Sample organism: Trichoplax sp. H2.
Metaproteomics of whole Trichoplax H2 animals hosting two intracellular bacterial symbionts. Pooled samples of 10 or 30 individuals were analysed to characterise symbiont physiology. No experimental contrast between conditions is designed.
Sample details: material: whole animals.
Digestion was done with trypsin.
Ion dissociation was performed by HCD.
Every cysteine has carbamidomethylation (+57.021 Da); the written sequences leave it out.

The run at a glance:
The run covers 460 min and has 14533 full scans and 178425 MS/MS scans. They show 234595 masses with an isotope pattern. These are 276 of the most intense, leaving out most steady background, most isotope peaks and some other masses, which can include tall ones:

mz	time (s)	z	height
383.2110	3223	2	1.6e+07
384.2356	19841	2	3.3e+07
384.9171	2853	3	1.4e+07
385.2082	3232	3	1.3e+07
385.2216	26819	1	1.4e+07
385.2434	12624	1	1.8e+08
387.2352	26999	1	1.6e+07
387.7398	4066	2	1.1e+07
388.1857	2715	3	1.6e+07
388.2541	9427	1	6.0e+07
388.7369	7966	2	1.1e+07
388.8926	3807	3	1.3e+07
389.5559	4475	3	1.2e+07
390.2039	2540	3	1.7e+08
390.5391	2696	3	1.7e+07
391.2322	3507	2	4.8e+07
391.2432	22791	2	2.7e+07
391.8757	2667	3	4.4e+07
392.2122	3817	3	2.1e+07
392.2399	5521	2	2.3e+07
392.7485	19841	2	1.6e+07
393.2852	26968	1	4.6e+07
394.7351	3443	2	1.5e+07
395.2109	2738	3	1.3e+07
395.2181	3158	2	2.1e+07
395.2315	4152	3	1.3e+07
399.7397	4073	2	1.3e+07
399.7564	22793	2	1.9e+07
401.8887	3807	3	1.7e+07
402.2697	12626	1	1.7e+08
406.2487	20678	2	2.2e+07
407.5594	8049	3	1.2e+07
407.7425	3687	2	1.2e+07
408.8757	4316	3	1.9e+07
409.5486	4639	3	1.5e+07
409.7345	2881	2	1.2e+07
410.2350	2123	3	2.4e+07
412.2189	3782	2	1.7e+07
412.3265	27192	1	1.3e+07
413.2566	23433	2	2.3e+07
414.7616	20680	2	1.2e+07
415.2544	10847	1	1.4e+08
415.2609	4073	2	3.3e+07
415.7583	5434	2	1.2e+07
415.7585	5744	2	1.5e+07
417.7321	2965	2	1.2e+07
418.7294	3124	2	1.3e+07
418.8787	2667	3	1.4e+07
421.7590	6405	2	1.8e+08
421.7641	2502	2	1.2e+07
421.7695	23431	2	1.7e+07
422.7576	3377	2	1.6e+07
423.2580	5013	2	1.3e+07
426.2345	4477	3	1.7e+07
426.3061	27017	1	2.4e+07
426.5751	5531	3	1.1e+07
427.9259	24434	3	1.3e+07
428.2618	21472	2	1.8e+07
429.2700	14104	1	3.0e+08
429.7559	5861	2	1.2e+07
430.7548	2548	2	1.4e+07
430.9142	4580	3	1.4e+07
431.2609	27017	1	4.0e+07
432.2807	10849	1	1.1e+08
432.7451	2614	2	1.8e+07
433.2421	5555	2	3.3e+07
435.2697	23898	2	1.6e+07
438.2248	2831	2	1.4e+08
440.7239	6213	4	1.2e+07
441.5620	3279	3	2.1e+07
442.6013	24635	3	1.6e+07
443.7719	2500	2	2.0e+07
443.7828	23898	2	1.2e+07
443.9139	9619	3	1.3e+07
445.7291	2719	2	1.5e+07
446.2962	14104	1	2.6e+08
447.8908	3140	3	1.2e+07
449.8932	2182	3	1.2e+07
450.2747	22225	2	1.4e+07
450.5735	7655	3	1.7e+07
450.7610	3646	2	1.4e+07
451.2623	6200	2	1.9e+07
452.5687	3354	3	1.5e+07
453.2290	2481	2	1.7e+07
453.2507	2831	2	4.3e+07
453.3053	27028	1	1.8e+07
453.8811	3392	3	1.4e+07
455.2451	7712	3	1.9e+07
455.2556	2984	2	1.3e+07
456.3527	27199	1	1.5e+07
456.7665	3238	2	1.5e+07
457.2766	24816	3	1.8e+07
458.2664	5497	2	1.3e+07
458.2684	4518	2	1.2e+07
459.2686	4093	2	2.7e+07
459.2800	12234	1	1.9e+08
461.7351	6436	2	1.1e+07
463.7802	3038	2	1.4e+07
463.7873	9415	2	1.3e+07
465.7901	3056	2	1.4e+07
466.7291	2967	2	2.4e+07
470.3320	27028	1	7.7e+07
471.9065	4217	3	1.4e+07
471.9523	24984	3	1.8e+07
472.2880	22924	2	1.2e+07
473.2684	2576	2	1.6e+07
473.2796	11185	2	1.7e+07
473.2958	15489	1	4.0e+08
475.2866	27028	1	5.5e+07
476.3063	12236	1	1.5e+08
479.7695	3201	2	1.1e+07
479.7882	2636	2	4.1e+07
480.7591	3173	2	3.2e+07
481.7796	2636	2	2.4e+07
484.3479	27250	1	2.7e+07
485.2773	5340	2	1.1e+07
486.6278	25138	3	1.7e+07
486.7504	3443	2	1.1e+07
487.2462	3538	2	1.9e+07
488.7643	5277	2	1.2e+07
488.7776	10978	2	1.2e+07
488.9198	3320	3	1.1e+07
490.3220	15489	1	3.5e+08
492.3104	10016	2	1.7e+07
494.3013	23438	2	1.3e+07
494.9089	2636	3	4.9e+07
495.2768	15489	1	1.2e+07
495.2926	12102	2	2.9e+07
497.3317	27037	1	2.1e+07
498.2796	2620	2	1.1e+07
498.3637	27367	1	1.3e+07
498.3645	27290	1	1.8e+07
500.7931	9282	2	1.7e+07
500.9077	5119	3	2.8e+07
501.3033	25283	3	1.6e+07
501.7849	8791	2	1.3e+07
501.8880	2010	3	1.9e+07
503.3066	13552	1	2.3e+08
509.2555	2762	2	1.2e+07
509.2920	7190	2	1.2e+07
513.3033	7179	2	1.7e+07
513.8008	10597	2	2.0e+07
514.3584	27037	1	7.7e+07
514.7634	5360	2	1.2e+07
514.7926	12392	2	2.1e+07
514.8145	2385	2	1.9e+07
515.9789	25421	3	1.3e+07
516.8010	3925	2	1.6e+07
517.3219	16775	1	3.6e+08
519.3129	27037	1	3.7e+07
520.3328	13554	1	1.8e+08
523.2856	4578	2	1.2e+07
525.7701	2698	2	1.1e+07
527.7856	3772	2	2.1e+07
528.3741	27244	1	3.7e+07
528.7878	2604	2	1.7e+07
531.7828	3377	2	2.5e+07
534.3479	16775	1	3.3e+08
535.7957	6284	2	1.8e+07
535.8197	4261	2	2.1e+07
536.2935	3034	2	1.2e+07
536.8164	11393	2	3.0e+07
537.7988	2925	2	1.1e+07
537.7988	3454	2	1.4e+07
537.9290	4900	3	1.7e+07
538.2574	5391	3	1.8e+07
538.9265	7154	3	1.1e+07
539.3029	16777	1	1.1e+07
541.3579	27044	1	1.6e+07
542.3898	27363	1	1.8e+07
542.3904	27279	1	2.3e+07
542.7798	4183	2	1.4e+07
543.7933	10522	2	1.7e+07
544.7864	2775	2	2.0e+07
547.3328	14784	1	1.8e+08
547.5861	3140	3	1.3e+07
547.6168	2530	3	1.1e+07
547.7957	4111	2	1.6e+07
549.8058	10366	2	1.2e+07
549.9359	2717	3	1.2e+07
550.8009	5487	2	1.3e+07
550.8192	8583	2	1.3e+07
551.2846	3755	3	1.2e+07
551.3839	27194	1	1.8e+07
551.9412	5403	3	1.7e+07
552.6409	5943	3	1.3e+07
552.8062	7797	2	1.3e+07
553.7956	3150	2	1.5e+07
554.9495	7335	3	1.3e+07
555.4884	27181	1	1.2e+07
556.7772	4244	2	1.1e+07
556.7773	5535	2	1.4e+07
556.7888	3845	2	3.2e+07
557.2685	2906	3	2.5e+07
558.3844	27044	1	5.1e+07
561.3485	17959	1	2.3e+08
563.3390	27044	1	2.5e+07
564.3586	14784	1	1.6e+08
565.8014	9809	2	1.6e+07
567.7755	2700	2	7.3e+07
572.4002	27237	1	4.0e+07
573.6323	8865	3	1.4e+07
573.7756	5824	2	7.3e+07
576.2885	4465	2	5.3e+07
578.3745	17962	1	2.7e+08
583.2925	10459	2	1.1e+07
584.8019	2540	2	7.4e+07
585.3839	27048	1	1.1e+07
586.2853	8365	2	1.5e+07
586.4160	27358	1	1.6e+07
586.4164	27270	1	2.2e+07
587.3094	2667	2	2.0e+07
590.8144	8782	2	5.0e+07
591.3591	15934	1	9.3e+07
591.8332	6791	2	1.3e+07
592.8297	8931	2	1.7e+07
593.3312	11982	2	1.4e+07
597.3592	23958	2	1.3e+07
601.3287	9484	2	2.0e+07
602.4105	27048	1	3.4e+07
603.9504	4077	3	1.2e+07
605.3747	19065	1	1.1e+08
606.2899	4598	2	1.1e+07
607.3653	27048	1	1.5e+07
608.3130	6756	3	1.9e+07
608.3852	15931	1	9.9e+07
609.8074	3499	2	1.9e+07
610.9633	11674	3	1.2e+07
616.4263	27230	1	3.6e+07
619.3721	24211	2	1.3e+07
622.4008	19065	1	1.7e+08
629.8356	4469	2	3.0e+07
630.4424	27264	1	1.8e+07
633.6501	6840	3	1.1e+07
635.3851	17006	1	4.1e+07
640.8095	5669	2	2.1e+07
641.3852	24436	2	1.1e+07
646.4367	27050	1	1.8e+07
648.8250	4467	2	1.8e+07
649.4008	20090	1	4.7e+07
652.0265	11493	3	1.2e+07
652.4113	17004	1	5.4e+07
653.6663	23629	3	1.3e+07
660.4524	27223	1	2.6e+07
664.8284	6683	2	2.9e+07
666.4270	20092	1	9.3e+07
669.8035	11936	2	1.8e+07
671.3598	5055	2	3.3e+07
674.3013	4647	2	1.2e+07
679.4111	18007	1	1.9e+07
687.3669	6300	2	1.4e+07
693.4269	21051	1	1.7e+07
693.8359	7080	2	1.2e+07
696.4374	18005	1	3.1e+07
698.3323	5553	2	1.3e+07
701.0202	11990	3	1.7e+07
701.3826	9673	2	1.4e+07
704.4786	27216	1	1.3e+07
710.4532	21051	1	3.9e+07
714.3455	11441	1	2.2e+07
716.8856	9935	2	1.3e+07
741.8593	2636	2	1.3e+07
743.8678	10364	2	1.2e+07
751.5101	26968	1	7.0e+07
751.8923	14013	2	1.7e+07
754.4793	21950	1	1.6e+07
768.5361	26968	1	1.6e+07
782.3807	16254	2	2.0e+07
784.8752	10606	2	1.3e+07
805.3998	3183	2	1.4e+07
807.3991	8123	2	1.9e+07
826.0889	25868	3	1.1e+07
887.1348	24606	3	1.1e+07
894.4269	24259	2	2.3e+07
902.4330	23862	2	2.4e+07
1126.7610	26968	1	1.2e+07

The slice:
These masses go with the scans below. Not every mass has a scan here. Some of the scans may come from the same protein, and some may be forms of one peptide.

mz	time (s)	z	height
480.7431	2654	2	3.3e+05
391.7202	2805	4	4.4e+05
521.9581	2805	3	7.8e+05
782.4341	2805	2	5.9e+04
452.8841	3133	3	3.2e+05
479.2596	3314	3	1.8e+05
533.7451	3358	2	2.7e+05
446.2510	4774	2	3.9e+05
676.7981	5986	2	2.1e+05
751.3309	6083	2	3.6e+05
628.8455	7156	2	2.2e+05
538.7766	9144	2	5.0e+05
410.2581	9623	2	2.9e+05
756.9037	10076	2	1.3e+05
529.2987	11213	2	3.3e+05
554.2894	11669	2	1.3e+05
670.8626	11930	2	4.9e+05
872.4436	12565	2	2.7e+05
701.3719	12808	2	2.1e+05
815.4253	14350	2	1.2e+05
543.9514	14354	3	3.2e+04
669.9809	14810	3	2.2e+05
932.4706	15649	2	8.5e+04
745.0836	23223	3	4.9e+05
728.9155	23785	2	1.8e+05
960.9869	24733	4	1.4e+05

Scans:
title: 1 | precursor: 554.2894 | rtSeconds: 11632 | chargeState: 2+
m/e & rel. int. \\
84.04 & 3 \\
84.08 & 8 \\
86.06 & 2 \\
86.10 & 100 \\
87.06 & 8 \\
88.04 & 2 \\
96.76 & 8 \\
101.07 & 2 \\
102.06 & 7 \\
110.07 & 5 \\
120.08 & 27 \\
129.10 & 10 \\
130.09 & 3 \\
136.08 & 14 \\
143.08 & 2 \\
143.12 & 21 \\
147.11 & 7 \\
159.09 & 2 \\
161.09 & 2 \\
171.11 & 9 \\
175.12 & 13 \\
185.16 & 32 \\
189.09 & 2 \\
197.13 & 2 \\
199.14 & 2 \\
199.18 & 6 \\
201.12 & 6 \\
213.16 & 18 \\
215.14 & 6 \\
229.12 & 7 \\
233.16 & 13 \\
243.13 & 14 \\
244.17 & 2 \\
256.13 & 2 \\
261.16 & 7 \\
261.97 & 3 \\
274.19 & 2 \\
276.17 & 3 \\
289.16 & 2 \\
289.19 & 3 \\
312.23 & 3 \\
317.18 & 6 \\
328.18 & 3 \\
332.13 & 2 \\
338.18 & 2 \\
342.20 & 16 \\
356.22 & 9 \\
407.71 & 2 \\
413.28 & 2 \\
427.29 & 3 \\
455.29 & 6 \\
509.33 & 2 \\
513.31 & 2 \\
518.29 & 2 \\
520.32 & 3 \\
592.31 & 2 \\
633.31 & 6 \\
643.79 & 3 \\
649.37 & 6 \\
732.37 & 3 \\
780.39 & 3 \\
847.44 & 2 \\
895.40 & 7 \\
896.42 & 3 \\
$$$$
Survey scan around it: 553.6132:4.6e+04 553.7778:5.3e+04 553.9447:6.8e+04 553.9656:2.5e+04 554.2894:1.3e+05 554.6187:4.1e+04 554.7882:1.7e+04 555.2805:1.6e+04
Peptide candidates:
1) VIDFDLETR [very high]
From: S1 motif domain-containing protein (TRIADDRAFT_61471, B3SB29, Trichoplax adhaerens)
Fragment ions: 84.04 (immonium E-H2O); 86.10 (immonium L/I); 88.04 (immonium D); 102.06 (immonium E); 120.08 (immonium F); 175.12 (y1); 185.16 (a2); 201.12 (int. ID-CO); 213.16 (b2); 215.14 (int. LE-CO); 229.12 (int. ID); 243.13 (int. LE); 276.17 (y2); 328.18 (b3); 518.29 (y4); 633.31 (y5); 780.39 (y6); 895.40 (y7)

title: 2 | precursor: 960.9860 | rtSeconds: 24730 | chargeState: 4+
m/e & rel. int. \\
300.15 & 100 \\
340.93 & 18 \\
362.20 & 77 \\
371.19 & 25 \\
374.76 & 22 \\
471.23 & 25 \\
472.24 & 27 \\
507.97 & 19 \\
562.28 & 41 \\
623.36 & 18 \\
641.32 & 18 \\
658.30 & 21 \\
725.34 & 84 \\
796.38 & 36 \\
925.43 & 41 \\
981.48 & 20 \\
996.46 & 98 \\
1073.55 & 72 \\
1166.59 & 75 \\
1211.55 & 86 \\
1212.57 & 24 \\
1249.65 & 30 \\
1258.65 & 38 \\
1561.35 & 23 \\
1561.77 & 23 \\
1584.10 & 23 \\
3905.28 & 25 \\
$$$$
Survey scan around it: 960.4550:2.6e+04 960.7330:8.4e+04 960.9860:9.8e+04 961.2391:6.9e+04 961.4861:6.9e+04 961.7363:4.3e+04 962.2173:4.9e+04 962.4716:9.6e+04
Peptide candidates:
1) DALATDAIPLFHTSHGLTPMLEIALSQAEAYAESQK via the M+1 peak [high]
From: MPN domain-containing protein (TRIADDRAFT_29978, B3S6U6, Trichoplax adhaerens)
Fragment ions: 300.15 (b3); 362.20 (y3); 371.19 (b4); 472.24 (b5); 562.28 (y5); 658.30 (b7); 725.34 (y6); 796.38 (y7); 925.43 (y8); 981.48 (y18-NH3 2+); 996.46 (y9); 1166.59 (b22 2+); 1211.55 (y11); 1249.65 (b24-H2O 2+); 1258.65 (b24 2+)

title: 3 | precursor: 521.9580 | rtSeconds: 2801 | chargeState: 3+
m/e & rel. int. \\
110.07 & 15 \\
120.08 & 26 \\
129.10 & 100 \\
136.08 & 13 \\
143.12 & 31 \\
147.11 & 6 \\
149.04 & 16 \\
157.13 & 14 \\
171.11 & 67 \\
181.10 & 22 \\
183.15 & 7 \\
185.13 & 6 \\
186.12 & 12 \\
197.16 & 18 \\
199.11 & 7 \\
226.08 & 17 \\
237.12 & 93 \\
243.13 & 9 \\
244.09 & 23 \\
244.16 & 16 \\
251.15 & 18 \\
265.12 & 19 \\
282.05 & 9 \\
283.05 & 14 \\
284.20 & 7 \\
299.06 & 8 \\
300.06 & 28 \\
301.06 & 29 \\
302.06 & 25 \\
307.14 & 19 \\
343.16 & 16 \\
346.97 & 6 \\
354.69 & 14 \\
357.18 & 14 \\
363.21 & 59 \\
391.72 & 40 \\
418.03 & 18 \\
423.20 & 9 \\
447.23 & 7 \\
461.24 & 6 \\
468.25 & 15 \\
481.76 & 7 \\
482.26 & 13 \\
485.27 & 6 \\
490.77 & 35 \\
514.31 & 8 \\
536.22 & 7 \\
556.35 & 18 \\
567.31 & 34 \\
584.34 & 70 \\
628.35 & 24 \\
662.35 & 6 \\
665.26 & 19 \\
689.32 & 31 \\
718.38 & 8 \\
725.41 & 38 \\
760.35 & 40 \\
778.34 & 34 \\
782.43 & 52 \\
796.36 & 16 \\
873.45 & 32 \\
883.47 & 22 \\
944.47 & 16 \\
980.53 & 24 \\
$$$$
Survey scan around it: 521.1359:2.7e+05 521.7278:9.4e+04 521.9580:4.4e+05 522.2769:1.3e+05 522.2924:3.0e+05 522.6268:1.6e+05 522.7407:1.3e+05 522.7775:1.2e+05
Peptide candidates:
1) KIENVPTGPNNRPK [very high]
From: Peptidyl-prolyl cis-trans isomerase (TRIADDRAFT_27270, B3RZX1, Trichoplax adhaerens)
Fragment ions: 129.10 (y1-H2O); 147.11 (y1); 244.16 (y2); 343.16 (int. ENV); 354.69 (y6-NH3 2+); 357.18 (int. IEN); 363.21 (y6 2+); 391.72 (y7 2+); 468.25 (b4-NH3); 481.76 (y9-H2O 2+); 482.26 (y9-NH3 2+); 485.27 (b4); 490.77 (y9 2+); 514.31 (y4); 556.35 (a5); 567.31 (b5-NH3); 584.34 (b5); 628.35 (y5); 718.38 (y13 2+); 725.41 (y6); 782.43 (b7); 883.47 (y8); 980.53 (y9)

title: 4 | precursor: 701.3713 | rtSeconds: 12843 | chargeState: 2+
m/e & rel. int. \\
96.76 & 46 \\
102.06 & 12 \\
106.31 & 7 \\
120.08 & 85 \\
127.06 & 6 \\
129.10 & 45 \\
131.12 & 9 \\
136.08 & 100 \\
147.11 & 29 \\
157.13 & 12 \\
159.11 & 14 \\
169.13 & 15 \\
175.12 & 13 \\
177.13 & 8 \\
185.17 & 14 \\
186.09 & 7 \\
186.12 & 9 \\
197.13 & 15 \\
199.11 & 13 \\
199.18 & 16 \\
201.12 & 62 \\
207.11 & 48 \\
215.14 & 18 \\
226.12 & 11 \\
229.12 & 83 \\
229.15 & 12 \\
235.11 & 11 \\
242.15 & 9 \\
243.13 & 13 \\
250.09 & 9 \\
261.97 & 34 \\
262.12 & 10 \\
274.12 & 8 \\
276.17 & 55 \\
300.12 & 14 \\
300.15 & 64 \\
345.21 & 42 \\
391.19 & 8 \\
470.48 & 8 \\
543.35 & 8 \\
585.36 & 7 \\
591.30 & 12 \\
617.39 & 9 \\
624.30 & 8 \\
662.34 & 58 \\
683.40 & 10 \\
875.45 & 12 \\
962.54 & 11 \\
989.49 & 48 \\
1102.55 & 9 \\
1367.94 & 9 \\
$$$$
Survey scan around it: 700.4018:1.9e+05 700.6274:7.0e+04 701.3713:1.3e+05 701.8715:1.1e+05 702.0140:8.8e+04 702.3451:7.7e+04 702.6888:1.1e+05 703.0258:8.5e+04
Peptide candidates:
1) DLALNNVASIDTR [very high]
From: RNA helicase aquarius (TRIADDRAFT_30088, B3S6F3, Trichoplax adhaerens)
Fragment ions: 175.12 (y1); 201.12 (a2); 229.12 (b2); 276.17 (y2); 300.15 (b3); 391.19 (y3); 591.30 (y5); 624.30 (b6-NH3); 662.34 (y6); 875.45 (y8); 989.49 (y9)

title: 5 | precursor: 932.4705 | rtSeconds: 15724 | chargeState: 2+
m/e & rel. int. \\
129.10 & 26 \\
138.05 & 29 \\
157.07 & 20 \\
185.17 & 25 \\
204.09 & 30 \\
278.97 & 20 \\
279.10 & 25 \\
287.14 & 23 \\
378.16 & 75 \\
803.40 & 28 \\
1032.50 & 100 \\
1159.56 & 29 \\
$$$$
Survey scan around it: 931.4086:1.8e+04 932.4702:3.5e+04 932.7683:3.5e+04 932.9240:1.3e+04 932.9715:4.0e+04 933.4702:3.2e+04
Peptide candidates:
1) YDVIVIEPASIGDETSR [low]
From: Transmembrane protein 11, mitochondrial (TRIADDRAFT_52909, B3RMS8, Trichoplax adhaerens), if the peptide is right
Fragment ions: 279.10 (b2); 378.16 (b3); 1032.50 (y10)

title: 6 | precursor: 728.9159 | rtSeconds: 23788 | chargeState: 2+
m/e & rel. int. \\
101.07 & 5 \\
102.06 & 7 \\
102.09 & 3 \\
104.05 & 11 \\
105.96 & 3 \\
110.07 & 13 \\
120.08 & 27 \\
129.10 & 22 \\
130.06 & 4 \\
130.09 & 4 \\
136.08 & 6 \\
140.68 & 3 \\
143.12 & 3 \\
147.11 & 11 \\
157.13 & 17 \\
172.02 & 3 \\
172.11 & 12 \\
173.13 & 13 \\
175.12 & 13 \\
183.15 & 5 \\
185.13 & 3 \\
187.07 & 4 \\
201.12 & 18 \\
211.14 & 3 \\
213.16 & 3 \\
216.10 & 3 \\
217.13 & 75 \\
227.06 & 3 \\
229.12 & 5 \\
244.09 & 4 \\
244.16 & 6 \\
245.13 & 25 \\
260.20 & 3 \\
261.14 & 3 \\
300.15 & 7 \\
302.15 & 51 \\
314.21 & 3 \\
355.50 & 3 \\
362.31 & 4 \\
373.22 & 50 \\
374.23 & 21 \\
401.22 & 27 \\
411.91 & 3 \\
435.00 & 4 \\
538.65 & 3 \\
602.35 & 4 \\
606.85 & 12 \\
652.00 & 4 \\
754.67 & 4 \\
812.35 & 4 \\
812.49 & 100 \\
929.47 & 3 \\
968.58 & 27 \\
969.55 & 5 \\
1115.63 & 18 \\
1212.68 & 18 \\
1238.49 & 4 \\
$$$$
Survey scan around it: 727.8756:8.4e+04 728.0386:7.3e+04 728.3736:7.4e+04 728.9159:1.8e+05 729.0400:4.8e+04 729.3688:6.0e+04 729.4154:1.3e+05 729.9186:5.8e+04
Peptide candidates:
1) MLPFGVPLLDGGLK [very high]
From: NADH dehydrogenase [ubiquinone] 1 alpha subcomplex subunit 9, mitochondrial (TRIADDRAFT_63506, B3RLB8, Trichoplax adhaerens)
Fragment ions: 104.05 (immonium M); 120.08 (immonium F); 129.10 (y1-H2O); 130.09 (y1-NH3); 147.11 (y1); 183.15 (int. LP-CO); 201.12 (int. LD-CO); 211.14 (int. LP); 217.13 (a2); 229.12 (int. LD); 245.13 (b2); 260.20 (y2); 302.15 (int. PFG); 374.23 (y4); 401.22 (int. PFGV); 602.35 (y6); 606.85 (y12 2+); 812.49 (y8); 968.58 (b9); 1115.63 (y11); 1212.68 (y12)

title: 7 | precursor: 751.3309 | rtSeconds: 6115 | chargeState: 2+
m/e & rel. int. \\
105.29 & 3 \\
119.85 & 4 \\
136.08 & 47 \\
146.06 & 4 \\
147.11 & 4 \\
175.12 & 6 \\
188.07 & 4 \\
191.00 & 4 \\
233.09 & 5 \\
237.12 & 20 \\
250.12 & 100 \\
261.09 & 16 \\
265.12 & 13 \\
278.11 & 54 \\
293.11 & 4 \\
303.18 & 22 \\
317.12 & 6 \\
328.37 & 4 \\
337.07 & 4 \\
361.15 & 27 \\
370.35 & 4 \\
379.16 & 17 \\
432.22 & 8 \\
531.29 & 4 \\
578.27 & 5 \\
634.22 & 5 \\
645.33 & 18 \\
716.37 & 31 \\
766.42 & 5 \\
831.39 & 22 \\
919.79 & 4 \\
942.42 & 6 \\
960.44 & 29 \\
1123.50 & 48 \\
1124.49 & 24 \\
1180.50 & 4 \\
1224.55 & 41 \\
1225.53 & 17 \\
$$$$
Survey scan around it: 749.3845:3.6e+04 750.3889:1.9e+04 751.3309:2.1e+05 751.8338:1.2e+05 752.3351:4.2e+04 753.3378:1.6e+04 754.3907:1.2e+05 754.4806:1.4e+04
Peptide candidates:
1) NYTYEDANVEGAR [very high]
From: NADH dehydrogenase [ubiquinone] 1 alpha subcomplex subunit 9, mitochondrial (TRIADDRAFT_63506, B3RLB8, Trichoplax adhaerens)
Fragment ions: 136.08 (immonium Y); 175.12 (y1); 237.12 (int. YT-CO); 250.12 (a2); 261.09 (b2-NH3); 265.12 (int. YT); 278.11 (b2); 303.18 (y3); 361.15 (b3-H2O); 379.16 (b3); 432.22 (y4); 531.29 (y5); 645.33 (y6); 716.37 (y7); 831.39 (y8); 960.44 (y9); 1123.50 (y10); 1224.55 (y11)

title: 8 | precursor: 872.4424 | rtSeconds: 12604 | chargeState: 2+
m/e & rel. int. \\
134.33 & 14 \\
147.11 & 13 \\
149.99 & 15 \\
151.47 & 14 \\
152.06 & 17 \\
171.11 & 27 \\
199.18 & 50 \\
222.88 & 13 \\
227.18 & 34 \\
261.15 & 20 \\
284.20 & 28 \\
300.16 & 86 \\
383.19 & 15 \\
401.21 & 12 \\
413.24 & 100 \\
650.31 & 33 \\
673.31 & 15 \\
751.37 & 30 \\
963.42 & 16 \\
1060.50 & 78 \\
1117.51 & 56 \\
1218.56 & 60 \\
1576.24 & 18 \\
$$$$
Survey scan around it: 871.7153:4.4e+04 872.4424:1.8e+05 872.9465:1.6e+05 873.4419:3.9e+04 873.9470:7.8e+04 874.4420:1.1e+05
Peptide candidates:
1) LLGEITGPPDTPYEGGK [very high]
From: Uncharacterized protein (TRIADDRAFT_24883, B3RXP9, Trichoplax adhaerens)
Fragment ions: 147.11 (y1); 171.11 (int. LG); 199.18 (a2); 227.18 (b2); 261.15 (y3); 284.20 (b3); 300.16 (int. LGE); 413.24 (b4); 650.31 (y6); 751.37 (y7); 1060.50 (y10); 1117.51 (y11); 1218.56 (y12)

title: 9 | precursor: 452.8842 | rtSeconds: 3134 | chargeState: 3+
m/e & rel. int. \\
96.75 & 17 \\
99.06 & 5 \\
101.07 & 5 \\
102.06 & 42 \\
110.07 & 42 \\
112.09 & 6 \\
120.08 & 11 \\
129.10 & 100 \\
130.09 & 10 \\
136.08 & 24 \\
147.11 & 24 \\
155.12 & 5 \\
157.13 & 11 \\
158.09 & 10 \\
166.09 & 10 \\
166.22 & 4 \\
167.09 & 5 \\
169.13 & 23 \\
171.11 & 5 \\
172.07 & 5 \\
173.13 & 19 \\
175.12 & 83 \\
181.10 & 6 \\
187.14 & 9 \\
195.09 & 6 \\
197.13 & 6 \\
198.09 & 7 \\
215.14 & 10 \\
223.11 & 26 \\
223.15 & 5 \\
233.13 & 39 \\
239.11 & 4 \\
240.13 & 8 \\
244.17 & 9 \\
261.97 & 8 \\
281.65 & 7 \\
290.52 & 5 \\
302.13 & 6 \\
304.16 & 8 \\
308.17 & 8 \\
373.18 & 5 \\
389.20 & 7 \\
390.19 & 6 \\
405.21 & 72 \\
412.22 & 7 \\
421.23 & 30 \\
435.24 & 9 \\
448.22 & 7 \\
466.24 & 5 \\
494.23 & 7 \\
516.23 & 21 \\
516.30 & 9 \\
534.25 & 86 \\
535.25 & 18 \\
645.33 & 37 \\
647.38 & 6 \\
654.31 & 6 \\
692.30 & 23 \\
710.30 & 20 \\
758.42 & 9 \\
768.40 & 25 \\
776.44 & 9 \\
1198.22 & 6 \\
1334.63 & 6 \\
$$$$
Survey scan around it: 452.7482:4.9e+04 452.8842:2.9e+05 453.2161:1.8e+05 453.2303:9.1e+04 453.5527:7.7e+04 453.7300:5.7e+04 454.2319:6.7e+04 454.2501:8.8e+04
Peptide candidates:
1) LGHGEESLETER [very high]
From: RNA helicase aquarius (TRIADDRAFT_30088, B3S6F3, Trichoplax adhaerens)
Fragment ions: 102.06 (immonium E); 110.07 (immonium H); 112.09 (immonium R-NH3); 158.09 (y1-NH3); 171.11 (b2); 175.12 (y1); 304.16 (y2); 308.17 (b3); 405.21 (y3); 466.24 (a5); 494.23 (b5); 534.25 (y4); 692.30 (b7-H2O); 710.30 (b7)

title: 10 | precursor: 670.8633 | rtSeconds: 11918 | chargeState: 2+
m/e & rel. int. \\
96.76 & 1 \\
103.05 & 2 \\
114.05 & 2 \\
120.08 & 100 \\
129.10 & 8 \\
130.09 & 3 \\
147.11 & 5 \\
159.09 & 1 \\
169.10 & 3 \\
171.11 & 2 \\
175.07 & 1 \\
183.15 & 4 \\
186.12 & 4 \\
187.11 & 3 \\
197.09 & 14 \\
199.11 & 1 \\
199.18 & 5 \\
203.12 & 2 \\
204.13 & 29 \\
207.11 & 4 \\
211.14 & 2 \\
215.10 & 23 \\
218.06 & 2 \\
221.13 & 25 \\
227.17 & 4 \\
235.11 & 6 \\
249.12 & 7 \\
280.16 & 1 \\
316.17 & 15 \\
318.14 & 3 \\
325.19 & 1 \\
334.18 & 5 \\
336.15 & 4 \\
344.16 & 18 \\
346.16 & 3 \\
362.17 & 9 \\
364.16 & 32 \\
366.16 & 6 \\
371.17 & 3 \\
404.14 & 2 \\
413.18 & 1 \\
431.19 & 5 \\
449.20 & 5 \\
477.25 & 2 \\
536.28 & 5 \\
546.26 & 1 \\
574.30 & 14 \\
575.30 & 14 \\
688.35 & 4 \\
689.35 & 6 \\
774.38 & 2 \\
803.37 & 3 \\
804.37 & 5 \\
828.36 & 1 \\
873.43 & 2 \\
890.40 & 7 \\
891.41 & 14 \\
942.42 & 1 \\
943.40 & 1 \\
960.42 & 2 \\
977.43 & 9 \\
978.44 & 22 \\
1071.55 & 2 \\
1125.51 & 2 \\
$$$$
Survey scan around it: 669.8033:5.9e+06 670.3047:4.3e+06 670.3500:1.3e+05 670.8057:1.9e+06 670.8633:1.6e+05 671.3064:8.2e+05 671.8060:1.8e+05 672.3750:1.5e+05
Peptide candidates:
1) LGVPTVDLDAQGR [high]
From: RNA helicase aquarius (TRIADDRAFT_30088, B3S6F3, Trichoplax adhaerens)
Fragment ions: 171.11 (b2); 536.28 (y10 2+); 546.26 (y5); 774.38 (y7); 873.43 (y8); 1071.55 (y10)

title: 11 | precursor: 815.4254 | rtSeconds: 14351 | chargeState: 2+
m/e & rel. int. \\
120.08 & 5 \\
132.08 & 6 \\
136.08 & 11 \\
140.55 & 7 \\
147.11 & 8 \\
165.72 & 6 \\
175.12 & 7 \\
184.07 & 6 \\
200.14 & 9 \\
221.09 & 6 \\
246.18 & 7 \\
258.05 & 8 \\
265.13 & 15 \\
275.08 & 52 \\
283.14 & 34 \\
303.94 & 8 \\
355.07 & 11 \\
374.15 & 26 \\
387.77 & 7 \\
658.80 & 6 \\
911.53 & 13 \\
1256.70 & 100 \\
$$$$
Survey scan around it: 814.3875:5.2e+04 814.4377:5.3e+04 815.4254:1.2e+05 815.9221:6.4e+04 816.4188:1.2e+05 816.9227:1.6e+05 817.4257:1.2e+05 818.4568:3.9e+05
Peptide candidates:
1) NCVPFTPVQVEAIR [high]
From: RNA helicase aquarius (TRIADDRAFT_30088, B3S6F3, Trichoplax adhaerens)
Fragment ions: 120.08 (immonium F); 175.12 (y1); 258.05 (b2-NH3); 275.08 (b2); 374.15 (b3); 911.53 (y8); 1256.70 (y11)

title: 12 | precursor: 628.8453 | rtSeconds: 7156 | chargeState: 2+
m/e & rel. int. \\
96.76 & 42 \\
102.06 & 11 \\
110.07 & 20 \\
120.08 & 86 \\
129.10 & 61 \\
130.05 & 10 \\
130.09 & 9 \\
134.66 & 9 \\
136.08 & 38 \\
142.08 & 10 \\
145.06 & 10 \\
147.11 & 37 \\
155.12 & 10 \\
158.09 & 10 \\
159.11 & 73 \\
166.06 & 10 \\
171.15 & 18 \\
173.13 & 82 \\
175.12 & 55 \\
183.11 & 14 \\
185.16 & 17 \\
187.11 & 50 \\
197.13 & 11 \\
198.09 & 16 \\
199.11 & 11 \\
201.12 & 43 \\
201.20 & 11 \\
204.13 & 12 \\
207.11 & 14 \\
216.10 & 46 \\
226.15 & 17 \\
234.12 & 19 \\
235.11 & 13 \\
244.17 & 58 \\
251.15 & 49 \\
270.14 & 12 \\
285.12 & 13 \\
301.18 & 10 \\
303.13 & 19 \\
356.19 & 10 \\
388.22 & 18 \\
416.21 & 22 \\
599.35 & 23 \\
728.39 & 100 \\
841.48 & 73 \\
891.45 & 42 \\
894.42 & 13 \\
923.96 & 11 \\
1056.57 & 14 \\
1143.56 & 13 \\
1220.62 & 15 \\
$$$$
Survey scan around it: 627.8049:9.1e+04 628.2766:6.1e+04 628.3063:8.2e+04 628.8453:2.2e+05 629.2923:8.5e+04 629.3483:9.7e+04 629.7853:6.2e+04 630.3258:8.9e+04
Peptide candidates:
1) LSSGAIELNQPK [very high]
From: RNB domain-containing protein (TRIADDRAFT_10828, B3S5R2, Trichoplax adhaerens)
Fragment ions: 102.06 (immonium E); 129.10 (y1-H2O); 130.09 (y1-NH3); 147.11 (y1); 173.13 (a2); 183.11 (b2-H2O); 198.09 (int. SGA-H2O); 201.12 (b2); 216.10 (int. SGA); 226.15 (y2-H2O); 244.17 (y2); 270.14 (b3-H2O); 303.13 (int. SSGA); 356.19 (y6-NH3 2+); 388.22 (a5); 416.21 (b5); 599.35 (y5); 728.39 (y6); 841.48 (y7); 1056.57 (y10)

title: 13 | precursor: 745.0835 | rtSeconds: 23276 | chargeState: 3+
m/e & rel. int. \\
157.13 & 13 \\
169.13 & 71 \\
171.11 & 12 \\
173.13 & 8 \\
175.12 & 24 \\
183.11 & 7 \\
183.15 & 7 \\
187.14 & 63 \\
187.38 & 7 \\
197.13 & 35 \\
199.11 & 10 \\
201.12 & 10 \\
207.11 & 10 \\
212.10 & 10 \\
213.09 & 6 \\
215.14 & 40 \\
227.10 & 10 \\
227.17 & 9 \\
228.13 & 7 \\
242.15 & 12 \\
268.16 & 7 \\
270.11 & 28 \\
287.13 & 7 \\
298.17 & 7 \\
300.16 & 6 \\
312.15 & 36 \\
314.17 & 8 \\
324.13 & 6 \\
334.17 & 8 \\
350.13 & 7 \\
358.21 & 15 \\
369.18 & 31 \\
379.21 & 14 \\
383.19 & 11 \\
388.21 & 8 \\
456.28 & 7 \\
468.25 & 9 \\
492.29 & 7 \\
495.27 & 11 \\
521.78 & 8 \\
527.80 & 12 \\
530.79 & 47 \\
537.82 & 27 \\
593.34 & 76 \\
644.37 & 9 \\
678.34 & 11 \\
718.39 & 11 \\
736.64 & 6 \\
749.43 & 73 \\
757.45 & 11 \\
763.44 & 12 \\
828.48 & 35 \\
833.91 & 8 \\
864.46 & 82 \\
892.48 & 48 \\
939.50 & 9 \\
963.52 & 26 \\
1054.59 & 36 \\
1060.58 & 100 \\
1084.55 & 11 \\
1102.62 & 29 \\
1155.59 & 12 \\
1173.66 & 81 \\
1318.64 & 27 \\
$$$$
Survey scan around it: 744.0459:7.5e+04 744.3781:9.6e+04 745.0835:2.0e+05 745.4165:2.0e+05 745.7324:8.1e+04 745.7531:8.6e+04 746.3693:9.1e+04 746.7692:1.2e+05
Peptide candidates:
1) TLIQLGHEPIAPVDGVTLFGR [very high]
From: Mitochondrial carrier homolog 2 (TRIADDRAFT_54786, B3RT00, Trichoplax adhaerens)
Fragment ions: 171.11 (int. LG); 173.13 (int. VT-CO); 175.12 (y1); 183.11 (int. VT-H2O); 187.14 (a2); 197.13 (b2-H2O); 199.11 (int. EP-CO); 201.12 (int. VT); 215.14 (b2); 227.10 (int. EP); 227.17 (int. LI); 242.15 (int. IQ); 268.16 (int. APV); 312.15 (int. PVD); 324.13 (int. GHE); 369.18 (int. PVDG); 379.21 (y3); 383.19 (int. APVD); 456.28 (b4); 468.25 (int. PVDGV); 492.29 (y4); 495.27 (b9 2+); 521.78 (y10-H2O 2+); 530.79 (y10 2+); 593.34 (y5); 749.43 (y7); 763.44 (b7); 864.46 (y8); 892.48 (b8); 963.52 (y9); 1060.58 (y10); 1102.62 (b10); 1173.66 (b11)

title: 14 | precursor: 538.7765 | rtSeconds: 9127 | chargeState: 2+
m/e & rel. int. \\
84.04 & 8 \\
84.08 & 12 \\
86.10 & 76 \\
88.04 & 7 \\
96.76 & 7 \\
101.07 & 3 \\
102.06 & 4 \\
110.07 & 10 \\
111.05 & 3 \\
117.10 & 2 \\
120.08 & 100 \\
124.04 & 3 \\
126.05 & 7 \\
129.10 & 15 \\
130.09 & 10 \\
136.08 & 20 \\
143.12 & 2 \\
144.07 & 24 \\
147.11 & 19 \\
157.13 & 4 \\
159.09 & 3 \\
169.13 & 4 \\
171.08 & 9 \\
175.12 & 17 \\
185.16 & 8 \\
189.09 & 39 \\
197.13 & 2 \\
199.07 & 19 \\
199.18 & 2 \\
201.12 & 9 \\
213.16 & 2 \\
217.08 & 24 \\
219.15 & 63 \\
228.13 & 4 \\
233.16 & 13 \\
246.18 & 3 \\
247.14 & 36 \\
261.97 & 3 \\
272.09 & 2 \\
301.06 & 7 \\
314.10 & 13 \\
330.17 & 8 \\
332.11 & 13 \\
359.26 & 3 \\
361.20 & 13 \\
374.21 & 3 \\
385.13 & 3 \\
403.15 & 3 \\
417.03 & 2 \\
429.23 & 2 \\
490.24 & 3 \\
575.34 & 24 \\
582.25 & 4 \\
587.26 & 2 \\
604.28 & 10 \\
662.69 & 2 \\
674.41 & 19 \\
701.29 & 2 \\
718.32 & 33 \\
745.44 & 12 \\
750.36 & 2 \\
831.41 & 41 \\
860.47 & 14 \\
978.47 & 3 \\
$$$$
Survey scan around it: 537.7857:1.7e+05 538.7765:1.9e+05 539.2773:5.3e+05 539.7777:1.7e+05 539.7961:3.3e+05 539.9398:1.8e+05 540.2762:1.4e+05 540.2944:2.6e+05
Peptide candidates:
1) DTDAVSELVK [very high]
From: NADH dehydrogenase [ubiquinone] 1 alpha subcomplex subunit 9, mitochondrial (TRIADDRAFT_63506, B3RLB8, Trichoplax adhaerens)
Fragment ions: 84.04 (immonium E-H2O); 84.08 (immonium K-NH3); 86.10 (immonium L/I); 88.04 (a1); 102.06 (immonium E); 129.10 (y1-H2O); 130.09 (y1-NH3); 147.11 (y1); 189.09 (a2); 199.07 (b2-H2O); 217.08 (b2); 246.18 (y2); 314.10 (b3-H2O); 330.17 (int. SEL); 332.11 (b3); 359.26 (y3); 385.13 (b4-H2O); 403.15 (b4); 429.23 (int. VSEL); 575.34 (y5); 674.41 (y6); 745.44 (y7); 860.47 (y8)

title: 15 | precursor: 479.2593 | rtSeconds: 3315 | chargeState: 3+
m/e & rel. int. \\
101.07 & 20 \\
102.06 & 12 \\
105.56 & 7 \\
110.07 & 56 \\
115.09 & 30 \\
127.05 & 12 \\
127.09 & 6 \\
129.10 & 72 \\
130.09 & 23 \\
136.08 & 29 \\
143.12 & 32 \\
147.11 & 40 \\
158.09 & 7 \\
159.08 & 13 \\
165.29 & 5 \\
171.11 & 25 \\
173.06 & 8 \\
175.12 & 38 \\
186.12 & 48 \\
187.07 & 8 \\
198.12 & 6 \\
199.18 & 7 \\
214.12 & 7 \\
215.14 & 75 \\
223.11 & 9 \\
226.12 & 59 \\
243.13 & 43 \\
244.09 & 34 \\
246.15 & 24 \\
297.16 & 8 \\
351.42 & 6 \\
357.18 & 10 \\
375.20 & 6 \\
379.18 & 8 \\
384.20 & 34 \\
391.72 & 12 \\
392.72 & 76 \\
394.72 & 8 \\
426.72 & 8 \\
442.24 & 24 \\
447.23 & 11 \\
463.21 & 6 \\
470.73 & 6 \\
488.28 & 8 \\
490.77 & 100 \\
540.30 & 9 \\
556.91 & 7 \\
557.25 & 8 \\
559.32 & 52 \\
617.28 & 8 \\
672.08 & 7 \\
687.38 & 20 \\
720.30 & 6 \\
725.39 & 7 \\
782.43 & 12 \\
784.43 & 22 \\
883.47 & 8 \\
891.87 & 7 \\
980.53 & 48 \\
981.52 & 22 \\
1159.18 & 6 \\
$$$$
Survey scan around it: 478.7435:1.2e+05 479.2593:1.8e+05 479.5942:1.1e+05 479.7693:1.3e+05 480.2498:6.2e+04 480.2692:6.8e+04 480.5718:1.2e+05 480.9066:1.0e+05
Relative to scan 3, the neutral mass is about 128.10 Da lighter. Recurring here: that scan's y1, y6, y7 2+, y8, y9 and y9 2+. Shifted by that mass: scan 3's b4 to 357.18 (b3 here).
Peptide candidates:
1) IENVPTGPNNRPK [very high]
From: Peptidyl-prolyl cis-trans isomerase (TRIADDRAFT_27270, B3RZX1, Trichoplax adhaerens)
Fragment ions: 102.06 (immonium E); 129.10 (y1-H2O); 130.09 (y1-NH3); 147.11 (y1); 215.14 (a2); 243.13 (b2); 357.18 (b3); 391.72 (y7 2+); 442.24 (y8 2+); 490.77 (y9 2+); 540.30 (y10 2+); 725.39 (y6); 782.43 (y7); 883.47 (y8); 980.53 (y9)
Probable co-eluting peptide: GDPQALEAR (2+), giving 173.06 (b2); 175.12 (y1); 246.15 (y2); 375.20 (y3); 488.28 (y4); 559.32 (y5); 687.38 (y6); 784.43 (y7)

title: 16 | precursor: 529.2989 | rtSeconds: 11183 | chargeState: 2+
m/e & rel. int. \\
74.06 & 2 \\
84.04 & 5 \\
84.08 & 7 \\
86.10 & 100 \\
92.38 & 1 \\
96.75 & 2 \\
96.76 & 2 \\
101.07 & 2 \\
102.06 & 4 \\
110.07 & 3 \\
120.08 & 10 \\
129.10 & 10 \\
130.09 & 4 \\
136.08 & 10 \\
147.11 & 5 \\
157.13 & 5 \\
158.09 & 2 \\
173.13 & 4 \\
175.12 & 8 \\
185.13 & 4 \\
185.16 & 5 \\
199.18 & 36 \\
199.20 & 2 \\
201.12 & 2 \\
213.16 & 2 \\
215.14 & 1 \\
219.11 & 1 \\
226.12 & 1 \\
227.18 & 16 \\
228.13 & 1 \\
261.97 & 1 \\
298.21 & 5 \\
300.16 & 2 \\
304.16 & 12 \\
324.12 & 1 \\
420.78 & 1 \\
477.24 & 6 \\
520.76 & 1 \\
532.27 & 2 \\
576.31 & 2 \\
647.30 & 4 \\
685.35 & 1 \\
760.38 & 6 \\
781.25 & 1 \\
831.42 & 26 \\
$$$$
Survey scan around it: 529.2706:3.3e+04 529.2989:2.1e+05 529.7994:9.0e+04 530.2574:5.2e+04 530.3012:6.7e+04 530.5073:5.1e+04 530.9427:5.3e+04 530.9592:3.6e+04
Peptide candidates:
1) IIALDIDER [very high]
From: RNA helicase aquarius (TRIADDRAFT_30088, B3S6F3, Trichoplax adhaerens)
Fragment ions: 84.04 (immonium E-H2O); 86.10 (immonium L/I); 102.06 (immonium E); 157.13 (int. IA-CO); 158.09 (y1-NH3); 175.12 (y1); 185.13 (int. IA); 199.18 (a2); 227.18 (b2); 298.21 (b3); 300.16 (int. ALD); 304.16 (y2); 532.27 (y4); 647.30 (y5); 760.38 (y6); 831.42 (y7)

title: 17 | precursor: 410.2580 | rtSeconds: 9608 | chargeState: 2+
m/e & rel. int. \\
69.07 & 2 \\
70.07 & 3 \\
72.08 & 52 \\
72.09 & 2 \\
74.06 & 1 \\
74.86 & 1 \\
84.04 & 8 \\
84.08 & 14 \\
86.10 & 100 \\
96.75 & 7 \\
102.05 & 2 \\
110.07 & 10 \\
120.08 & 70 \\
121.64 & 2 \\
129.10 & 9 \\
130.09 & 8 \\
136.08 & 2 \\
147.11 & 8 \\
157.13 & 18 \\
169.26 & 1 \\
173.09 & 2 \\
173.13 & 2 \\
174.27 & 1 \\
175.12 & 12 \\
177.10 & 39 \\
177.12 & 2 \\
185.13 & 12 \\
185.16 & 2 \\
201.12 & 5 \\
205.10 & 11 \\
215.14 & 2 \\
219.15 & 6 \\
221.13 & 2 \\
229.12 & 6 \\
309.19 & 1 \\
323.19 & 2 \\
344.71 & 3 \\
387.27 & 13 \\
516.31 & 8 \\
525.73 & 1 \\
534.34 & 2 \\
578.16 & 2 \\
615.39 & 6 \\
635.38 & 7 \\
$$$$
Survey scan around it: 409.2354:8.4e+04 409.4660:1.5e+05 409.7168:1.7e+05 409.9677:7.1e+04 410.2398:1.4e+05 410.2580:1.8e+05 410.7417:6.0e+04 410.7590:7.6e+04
Peptide candidates:
1) IATFVLR [moderate]
From: NADH dehydrogenase [ubiquinone] 1 alpha subcomplex subunit 9, mitochondrial (TRIADDRAFT_63506, B3RLB8, Trichoplax adhaerens), if the peptide is right
Fragment ions: 72.08 (immonium V); 74.06 (immonium T); 86.10 (immonium L/I); 120.08 (immonium F); 157.13 (a2); 173.09 (int. AT); 175.12 (y1); 185.13 (b2); 309.19 (y5-H2O 2+); 344.71 (y6-H2O 2+); 387.27 (y3); 534.34 (y4); 635.38 (y5)

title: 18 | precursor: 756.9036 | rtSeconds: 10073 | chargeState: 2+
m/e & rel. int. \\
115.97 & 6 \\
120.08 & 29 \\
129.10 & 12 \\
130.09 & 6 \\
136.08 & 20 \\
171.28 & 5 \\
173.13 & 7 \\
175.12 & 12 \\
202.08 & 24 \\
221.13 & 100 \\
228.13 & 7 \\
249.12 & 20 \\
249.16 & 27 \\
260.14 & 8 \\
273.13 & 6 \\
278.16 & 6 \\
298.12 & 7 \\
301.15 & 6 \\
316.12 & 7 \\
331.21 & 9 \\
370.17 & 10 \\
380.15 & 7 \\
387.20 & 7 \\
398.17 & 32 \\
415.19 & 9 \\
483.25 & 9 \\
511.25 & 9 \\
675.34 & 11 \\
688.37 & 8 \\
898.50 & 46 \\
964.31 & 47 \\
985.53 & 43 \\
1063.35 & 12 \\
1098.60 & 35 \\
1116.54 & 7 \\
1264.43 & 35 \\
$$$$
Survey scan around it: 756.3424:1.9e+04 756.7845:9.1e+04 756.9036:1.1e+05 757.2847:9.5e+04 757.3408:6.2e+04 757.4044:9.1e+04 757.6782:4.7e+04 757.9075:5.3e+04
Peptide candidates:
1) GGSNVLSPLEVQNAK [high]
From: S1 motif domain-containing protein (TRIADDRAFT_61471, B3SB29, Trichoplax adhaerens)
Fragment ions: 129.10 (y1-H2O); 130.09 (y1-NH3); 202.08 (b3); 298.12 (b4-H2O); 301.15 (int. SNV); 316.12 (b4); 387.20 (a5); 398.17 (b5-NH3); 415.19 (b5); 511.25 (b6-NH3); 688.37 (y6); 898.50 (y8); 985.53 (y9)

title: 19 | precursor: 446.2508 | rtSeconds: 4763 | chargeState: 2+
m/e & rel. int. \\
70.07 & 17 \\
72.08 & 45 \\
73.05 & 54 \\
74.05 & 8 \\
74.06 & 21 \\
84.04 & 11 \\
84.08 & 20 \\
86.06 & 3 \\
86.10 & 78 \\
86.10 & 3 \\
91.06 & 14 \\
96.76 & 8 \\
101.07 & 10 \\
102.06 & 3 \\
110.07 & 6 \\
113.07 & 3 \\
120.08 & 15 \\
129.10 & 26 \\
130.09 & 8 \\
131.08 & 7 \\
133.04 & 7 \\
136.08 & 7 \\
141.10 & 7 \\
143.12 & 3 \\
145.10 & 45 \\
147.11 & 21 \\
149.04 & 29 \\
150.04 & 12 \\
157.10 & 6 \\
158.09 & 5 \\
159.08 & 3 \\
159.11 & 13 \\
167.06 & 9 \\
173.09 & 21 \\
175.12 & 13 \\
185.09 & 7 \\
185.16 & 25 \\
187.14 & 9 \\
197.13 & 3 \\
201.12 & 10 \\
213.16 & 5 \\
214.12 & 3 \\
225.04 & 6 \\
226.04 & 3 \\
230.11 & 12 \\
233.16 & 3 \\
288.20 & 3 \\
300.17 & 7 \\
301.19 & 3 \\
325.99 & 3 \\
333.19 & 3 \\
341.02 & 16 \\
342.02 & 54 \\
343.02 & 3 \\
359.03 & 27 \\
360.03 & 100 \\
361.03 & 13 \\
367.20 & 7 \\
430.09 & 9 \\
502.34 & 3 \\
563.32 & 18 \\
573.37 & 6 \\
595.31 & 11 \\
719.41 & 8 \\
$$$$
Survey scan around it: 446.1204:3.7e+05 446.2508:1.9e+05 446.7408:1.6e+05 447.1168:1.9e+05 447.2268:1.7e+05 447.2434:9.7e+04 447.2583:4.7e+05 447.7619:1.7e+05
Peptide candidates:
1) TAGVPVGYK [very high]
From: Peptidyl-prolyl cis-trans isomerase (TRIADDRAFT_27270, B3RZX1, Trichoplax adhaerens)
Fragment ions: 70.07 (immonium P); 72.08 (immonium V); 74.06 (a1); 84.08 (immonium K-NH3); 129.10 (y1-H2O); 130.09 (y1-NH3); 136.08 (immonium Y); 145.10 (a2); 147.11 (y1); 173.09 (b2); 230.11 (b3); 367.20 (y3); 563.32 (y5); 719.41 (y7)

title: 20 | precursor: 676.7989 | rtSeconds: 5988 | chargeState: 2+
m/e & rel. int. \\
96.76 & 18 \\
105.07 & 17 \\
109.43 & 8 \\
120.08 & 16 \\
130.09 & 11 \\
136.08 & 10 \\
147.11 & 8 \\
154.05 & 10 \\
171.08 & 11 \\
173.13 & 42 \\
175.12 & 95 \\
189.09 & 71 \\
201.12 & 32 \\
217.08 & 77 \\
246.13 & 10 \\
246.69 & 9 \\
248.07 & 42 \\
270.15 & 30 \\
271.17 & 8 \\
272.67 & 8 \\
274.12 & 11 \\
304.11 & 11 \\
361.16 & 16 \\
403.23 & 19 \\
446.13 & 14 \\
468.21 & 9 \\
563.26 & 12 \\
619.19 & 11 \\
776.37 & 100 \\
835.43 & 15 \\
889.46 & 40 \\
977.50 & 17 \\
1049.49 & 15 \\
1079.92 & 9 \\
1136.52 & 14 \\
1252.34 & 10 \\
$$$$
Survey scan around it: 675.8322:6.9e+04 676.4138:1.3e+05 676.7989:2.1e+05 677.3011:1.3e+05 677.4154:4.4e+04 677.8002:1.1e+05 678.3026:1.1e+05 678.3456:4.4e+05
Peptide candidates:
1) SESCIVNCVER [very high]
From: Mitochondrial import inner membrane translocase subunit (TRIADDRAFT_26075, B3RXC7, Trichoplax adhaerens)
Fragment ions: 175.12 (y1); 189.09 (a2); 217.08 (b2); 246.13 (int. CI-CO); 248.07 (int. SC); 274.12 (int. CI); 304.11 (b3); 361.16 (int. SCI); 403.23 (y3); 446.13 (b4-H2O); 563.26 (y4); 776.37 (y6); 889.46 (y7); 1049.49 (y8); 1136.52 (y9)

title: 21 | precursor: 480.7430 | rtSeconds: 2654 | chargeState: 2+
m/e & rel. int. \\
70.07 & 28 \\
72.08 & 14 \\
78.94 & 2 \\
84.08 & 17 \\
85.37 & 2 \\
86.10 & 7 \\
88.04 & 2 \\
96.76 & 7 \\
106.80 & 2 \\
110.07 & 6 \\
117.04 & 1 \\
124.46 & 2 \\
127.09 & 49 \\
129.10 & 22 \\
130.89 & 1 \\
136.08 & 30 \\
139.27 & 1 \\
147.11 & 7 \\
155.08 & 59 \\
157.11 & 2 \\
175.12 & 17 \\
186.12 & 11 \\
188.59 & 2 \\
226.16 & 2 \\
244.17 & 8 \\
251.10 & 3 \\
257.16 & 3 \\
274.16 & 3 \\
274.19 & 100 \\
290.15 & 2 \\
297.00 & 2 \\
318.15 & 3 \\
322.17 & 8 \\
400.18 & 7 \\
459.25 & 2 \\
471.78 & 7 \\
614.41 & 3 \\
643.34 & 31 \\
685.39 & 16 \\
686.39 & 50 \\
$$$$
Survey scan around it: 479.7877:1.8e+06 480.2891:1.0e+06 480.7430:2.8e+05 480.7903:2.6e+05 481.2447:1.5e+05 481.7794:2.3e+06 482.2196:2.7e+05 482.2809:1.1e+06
Peptide candidates:
1) GPYPSSQPK [very high]
From: RNA helicase aquarius (TRIADDRAFT_30088, B3S6F3, Trichoplax adhaerens)
Fragment ions: 70.07 (immonium P); 84.08 (immonium K-NH3); 127.09 (a2); 129.10 (y1-H2O); 136.08 (immonium Y); 147.11 (y1); 155.08 (b2); 226.16 (y2-H2O); 244.17 (y2); 290.15 (a3); 318.15 (b3); 322.17 (y6 2+); 400.18 (int. PSSQ); 459.25 (y4); 643.34 (y6)

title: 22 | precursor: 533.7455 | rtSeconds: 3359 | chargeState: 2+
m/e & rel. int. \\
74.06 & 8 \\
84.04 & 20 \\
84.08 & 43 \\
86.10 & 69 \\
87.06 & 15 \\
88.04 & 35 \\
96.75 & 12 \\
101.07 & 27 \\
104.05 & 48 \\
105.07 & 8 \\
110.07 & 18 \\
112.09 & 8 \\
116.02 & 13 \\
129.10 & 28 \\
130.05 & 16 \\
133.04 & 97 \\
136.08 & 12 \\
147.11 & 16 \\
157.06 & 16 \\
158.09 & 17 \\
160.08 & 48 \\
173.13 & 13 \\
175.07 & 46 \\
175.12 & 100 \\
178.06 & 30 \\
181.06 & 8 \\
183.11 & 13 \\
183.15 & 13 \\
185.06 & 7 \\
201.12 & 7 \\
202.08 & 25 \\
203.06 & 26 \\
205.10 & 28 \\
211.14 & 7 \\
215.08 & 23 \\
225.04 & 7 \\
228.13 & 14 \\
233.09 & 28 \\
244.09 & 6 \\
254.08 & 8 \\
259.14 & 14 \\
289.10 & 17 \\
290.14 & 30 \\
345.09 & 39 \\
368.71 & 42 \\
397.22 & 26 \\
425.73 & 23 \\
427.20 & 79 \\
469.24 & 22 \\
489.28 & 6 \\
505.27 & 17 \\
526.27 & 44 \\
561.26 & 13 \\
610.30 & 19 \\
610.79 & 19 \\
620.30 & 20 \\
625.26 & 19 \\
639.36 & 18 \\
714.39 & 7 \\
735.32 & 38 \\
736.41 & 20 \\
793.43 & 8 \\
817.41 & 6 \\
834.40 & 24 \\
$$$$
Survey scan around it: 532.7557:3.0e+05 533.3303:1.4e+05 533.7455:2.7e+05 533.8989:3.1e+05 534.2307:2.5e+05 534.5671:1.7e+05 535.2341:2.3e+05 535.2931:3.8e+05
Peptide candidates:
1) MTVDDTTAGR [very high]
From: NADH dehydrogenase [ubiquinone] 1 alpha subcomplex subunit 9, mitochondrial (TRIADDRAFT_63506, B3RLB8, Trichoplax adhaerens)
Fragment ions: 74.06 (immonium T); 88.04 (immonium D); 104.05 (immonium M); 112.09 (immonium R-NH3); 158.09 (y1-NH3); 175.12 (y1); 205.10 (a2); 215.08 (b2-H2O); 233.09 (b2); 505.27 (y5); 620.30 (y6); 735.32 (y7); 834.40 (y8)
Probable co-eluting peptide: DSCQGDSGGPLVHDR (3+), giving 203.06 (b2); 290.14 (y2); 427.20 (y3); 526.27 (y4); 639.36 (y5); 736.41 (y6); 793.43 (y7)

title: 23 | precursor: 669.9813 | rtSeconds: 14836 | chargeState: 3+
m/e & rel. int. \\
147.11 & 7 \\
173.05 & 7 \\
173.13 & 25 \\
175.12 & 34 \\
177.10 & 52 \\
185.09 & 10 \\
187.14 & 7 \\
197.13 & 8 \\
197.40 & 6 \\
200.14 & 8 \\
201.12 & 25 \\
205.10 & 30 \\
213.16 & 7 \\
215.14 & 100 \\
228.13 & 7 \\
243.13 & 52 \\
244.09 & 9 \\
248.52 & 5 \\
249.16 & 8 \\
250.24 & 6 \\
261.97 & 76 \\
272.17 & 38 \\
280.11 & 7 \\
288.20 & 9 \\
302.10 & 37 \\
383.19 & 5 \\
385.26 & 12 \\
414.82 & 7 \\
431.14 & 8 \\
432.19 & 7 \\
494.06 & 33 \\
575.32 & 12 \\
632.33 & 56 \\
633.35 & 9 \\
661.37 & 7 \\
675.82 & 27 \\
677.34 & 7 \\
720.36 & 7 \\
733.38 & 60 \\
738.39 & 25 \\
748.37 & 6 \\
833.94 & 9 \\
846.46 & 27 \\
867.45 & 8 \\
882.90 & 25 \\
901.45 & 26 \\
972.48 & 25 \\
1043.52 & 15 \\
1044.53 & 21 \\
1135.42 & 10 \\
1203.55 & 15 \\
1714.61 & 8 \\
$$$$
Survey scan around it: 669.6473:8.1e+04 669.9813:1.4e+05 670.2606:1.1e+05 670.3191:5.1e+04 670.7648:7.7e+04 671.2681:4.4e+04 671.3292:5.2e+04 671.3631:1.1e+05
Peptide candidates: no reliable match
Seems to contain ions of: LEGDEIFCAAYSHELPR (3+), giving 175.12 (y1); 243.13 (b2); 272.17 (y2); 385.26 (y3); 738.39 (y6); 901.45 (y7); 1043.52 (y9); 1203.55 (y10)

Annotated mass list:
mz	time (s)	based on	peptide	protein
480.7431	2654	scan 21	GPYPSSQPK	RNA helicase aquarius (B3S6F3)
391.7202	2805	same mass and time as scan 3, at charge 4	KIENVPTGPNNRPK	Peptidyl-prolyl cis-trans isomerase (B3RZX1)
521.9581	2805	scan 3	KIENVPTGPNNRPK	Peptidyl-prolyl cis-trans isomerase (B3RZX1)
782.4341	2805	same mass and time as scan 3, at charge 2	KIENVPTGPNNRPK	Peptidyl-prolyl cis-trans isomerase (B3RZX1)
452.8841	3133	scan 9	LGHGEESLETER	RNA helicase aquarius (B3S6F3)
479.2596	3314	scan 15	IENVPTGPNNRPK	Peptidyl-prolyl cis-trans isomerase (B3RZX1)
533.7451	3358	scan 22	MTVDDTTAGR	NADH dehydrogenase [ubiquinone] 1 alpha subcomplex subunit 9, mitochondrial (B3RLB8)
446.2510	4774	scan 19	TAGVPVGYK	Peptidyl-prolyl cis-trans isomerase (B3RZX1)
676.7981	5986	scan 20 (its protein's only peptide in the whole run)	SESCIVNCVER	Mitochondrial import inner membrane translocase subunit (B3RXC7) (rests on one peptide)
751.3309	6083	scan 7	NYTYEDANVEGAR	NADH dehydrogenase [ubiquinone] 1 alpha subcomplex subunit 9, mitochondrial (B3RLB8)
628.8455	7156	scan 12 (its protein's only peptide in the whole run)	LSSGAIELNQPK	RNB domain-containing protein (B3S5R2) (rests on one peptide)
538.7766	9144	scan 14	DTDAVSELVK	NADH dehydrogenase [ubiquinone] 1 alpha subcomplex subunit 9, mitochondrial (B3RLB8)
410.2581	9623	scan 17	IATFVLR (uncertain)	NADH dehydrogenase [ubiquinone] 1 alpha subcomplex subunit 9, mitochondrial (B3RLB8), if the peptide is right
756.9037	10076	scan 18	GGSNVLSPLEVQNAK	S1 motif domain-containing protein (B3SB29)
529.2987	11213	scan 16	IIALDIDER	RNA helicase aquarius (B3S6F3)
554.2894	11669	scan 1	VIDFDLETR	S1 motif domain-containing protein (B3SB29)
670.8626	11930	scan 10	LGVPTVDLDAQGR	RNA helicase aquarius (B3S6F3)
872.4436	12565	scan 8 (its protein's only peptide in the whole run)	LLGEITGPPDTPYEGGK	Uncharacterized protein (B3RXP9) (rests on one peptide)
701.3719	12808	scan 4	DLALNNVASIDTR	RNA helicase aquarius (B3S6F3)
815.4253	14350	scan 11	NCVPFTPVQVEAIR	RNA helicase aquarius (B3S6F3)
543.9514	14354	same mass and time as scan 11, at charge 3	NCVPFTPVQVEAIR	RNA helicase aquarius (B3S6F3)
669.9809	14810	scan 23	unknown	-
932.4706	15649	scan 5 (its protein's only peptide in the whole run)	YDVIVIEPASIGDETSR (uncertain)	Transmembrane protein 11, mitochondrial (B3RMS8), if the peptide is right (rests on one peptide)
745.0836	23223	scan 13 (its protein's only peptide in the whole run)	TLIQLGHEPIAPVDGVTLFGR	Mitochondrial carrier homolog 2 (B3RT00) (rests on one peptide)
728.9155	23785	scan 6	MLPFGVPLLDGGLK	NADH dehydrogenase [ubiquinone] 1 alpha subcomplex subunit 9, mitochondrial (B3RLB8)
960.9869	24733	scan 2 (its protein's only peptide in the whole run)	DALATDAIPLFHTSHGLTPMLEIALSQAEAYAESQK via the M+1 peak	MPN domain-containing protein (B3S6U6) (rests on one peptide)

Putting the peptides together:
- Scans 1 and 18: 2 peptides of S1 motif domain-containing protein (TRIADDRAFT_61471, B3SB29, Trichoplax adhaerens). These scans cover residues 9-23 and 834-842 of its 927 residues.
- Scans 3, 15 and 19: 3 peptides of Peptidyl-prolyl cis-trans isomerase (TRIADDRAFT_27270, B3RZX1, Trichoplax adhaerens). These scans cover residues 53-61 and 156-169 of its 180 residues.
- Scans 4, 9, 10, 11, 16 and 21: 6 peptides of RNA helicase aquarius (TRIADDRAFT_30088, B3S6F3, Trichoplax adhaerens). These scans cover residues 337-349, 763-771, 773-786, 841-849, 854-865 and 1102-1114 of its 1356 residues.
- Scans 6, 7, 14 and 22: 4 peptides of NADH dehydrogenase [ubiquinone] 1 alpha subcomplex subunit 9, mitochondrial (TRIADDRAFT_63506, B3RLB8, Trichoplax adhaerens). These scans cover residues 108-117, 134-146, 218-231 and 249-258 of its 358 residues. Scan 17 may belong here too.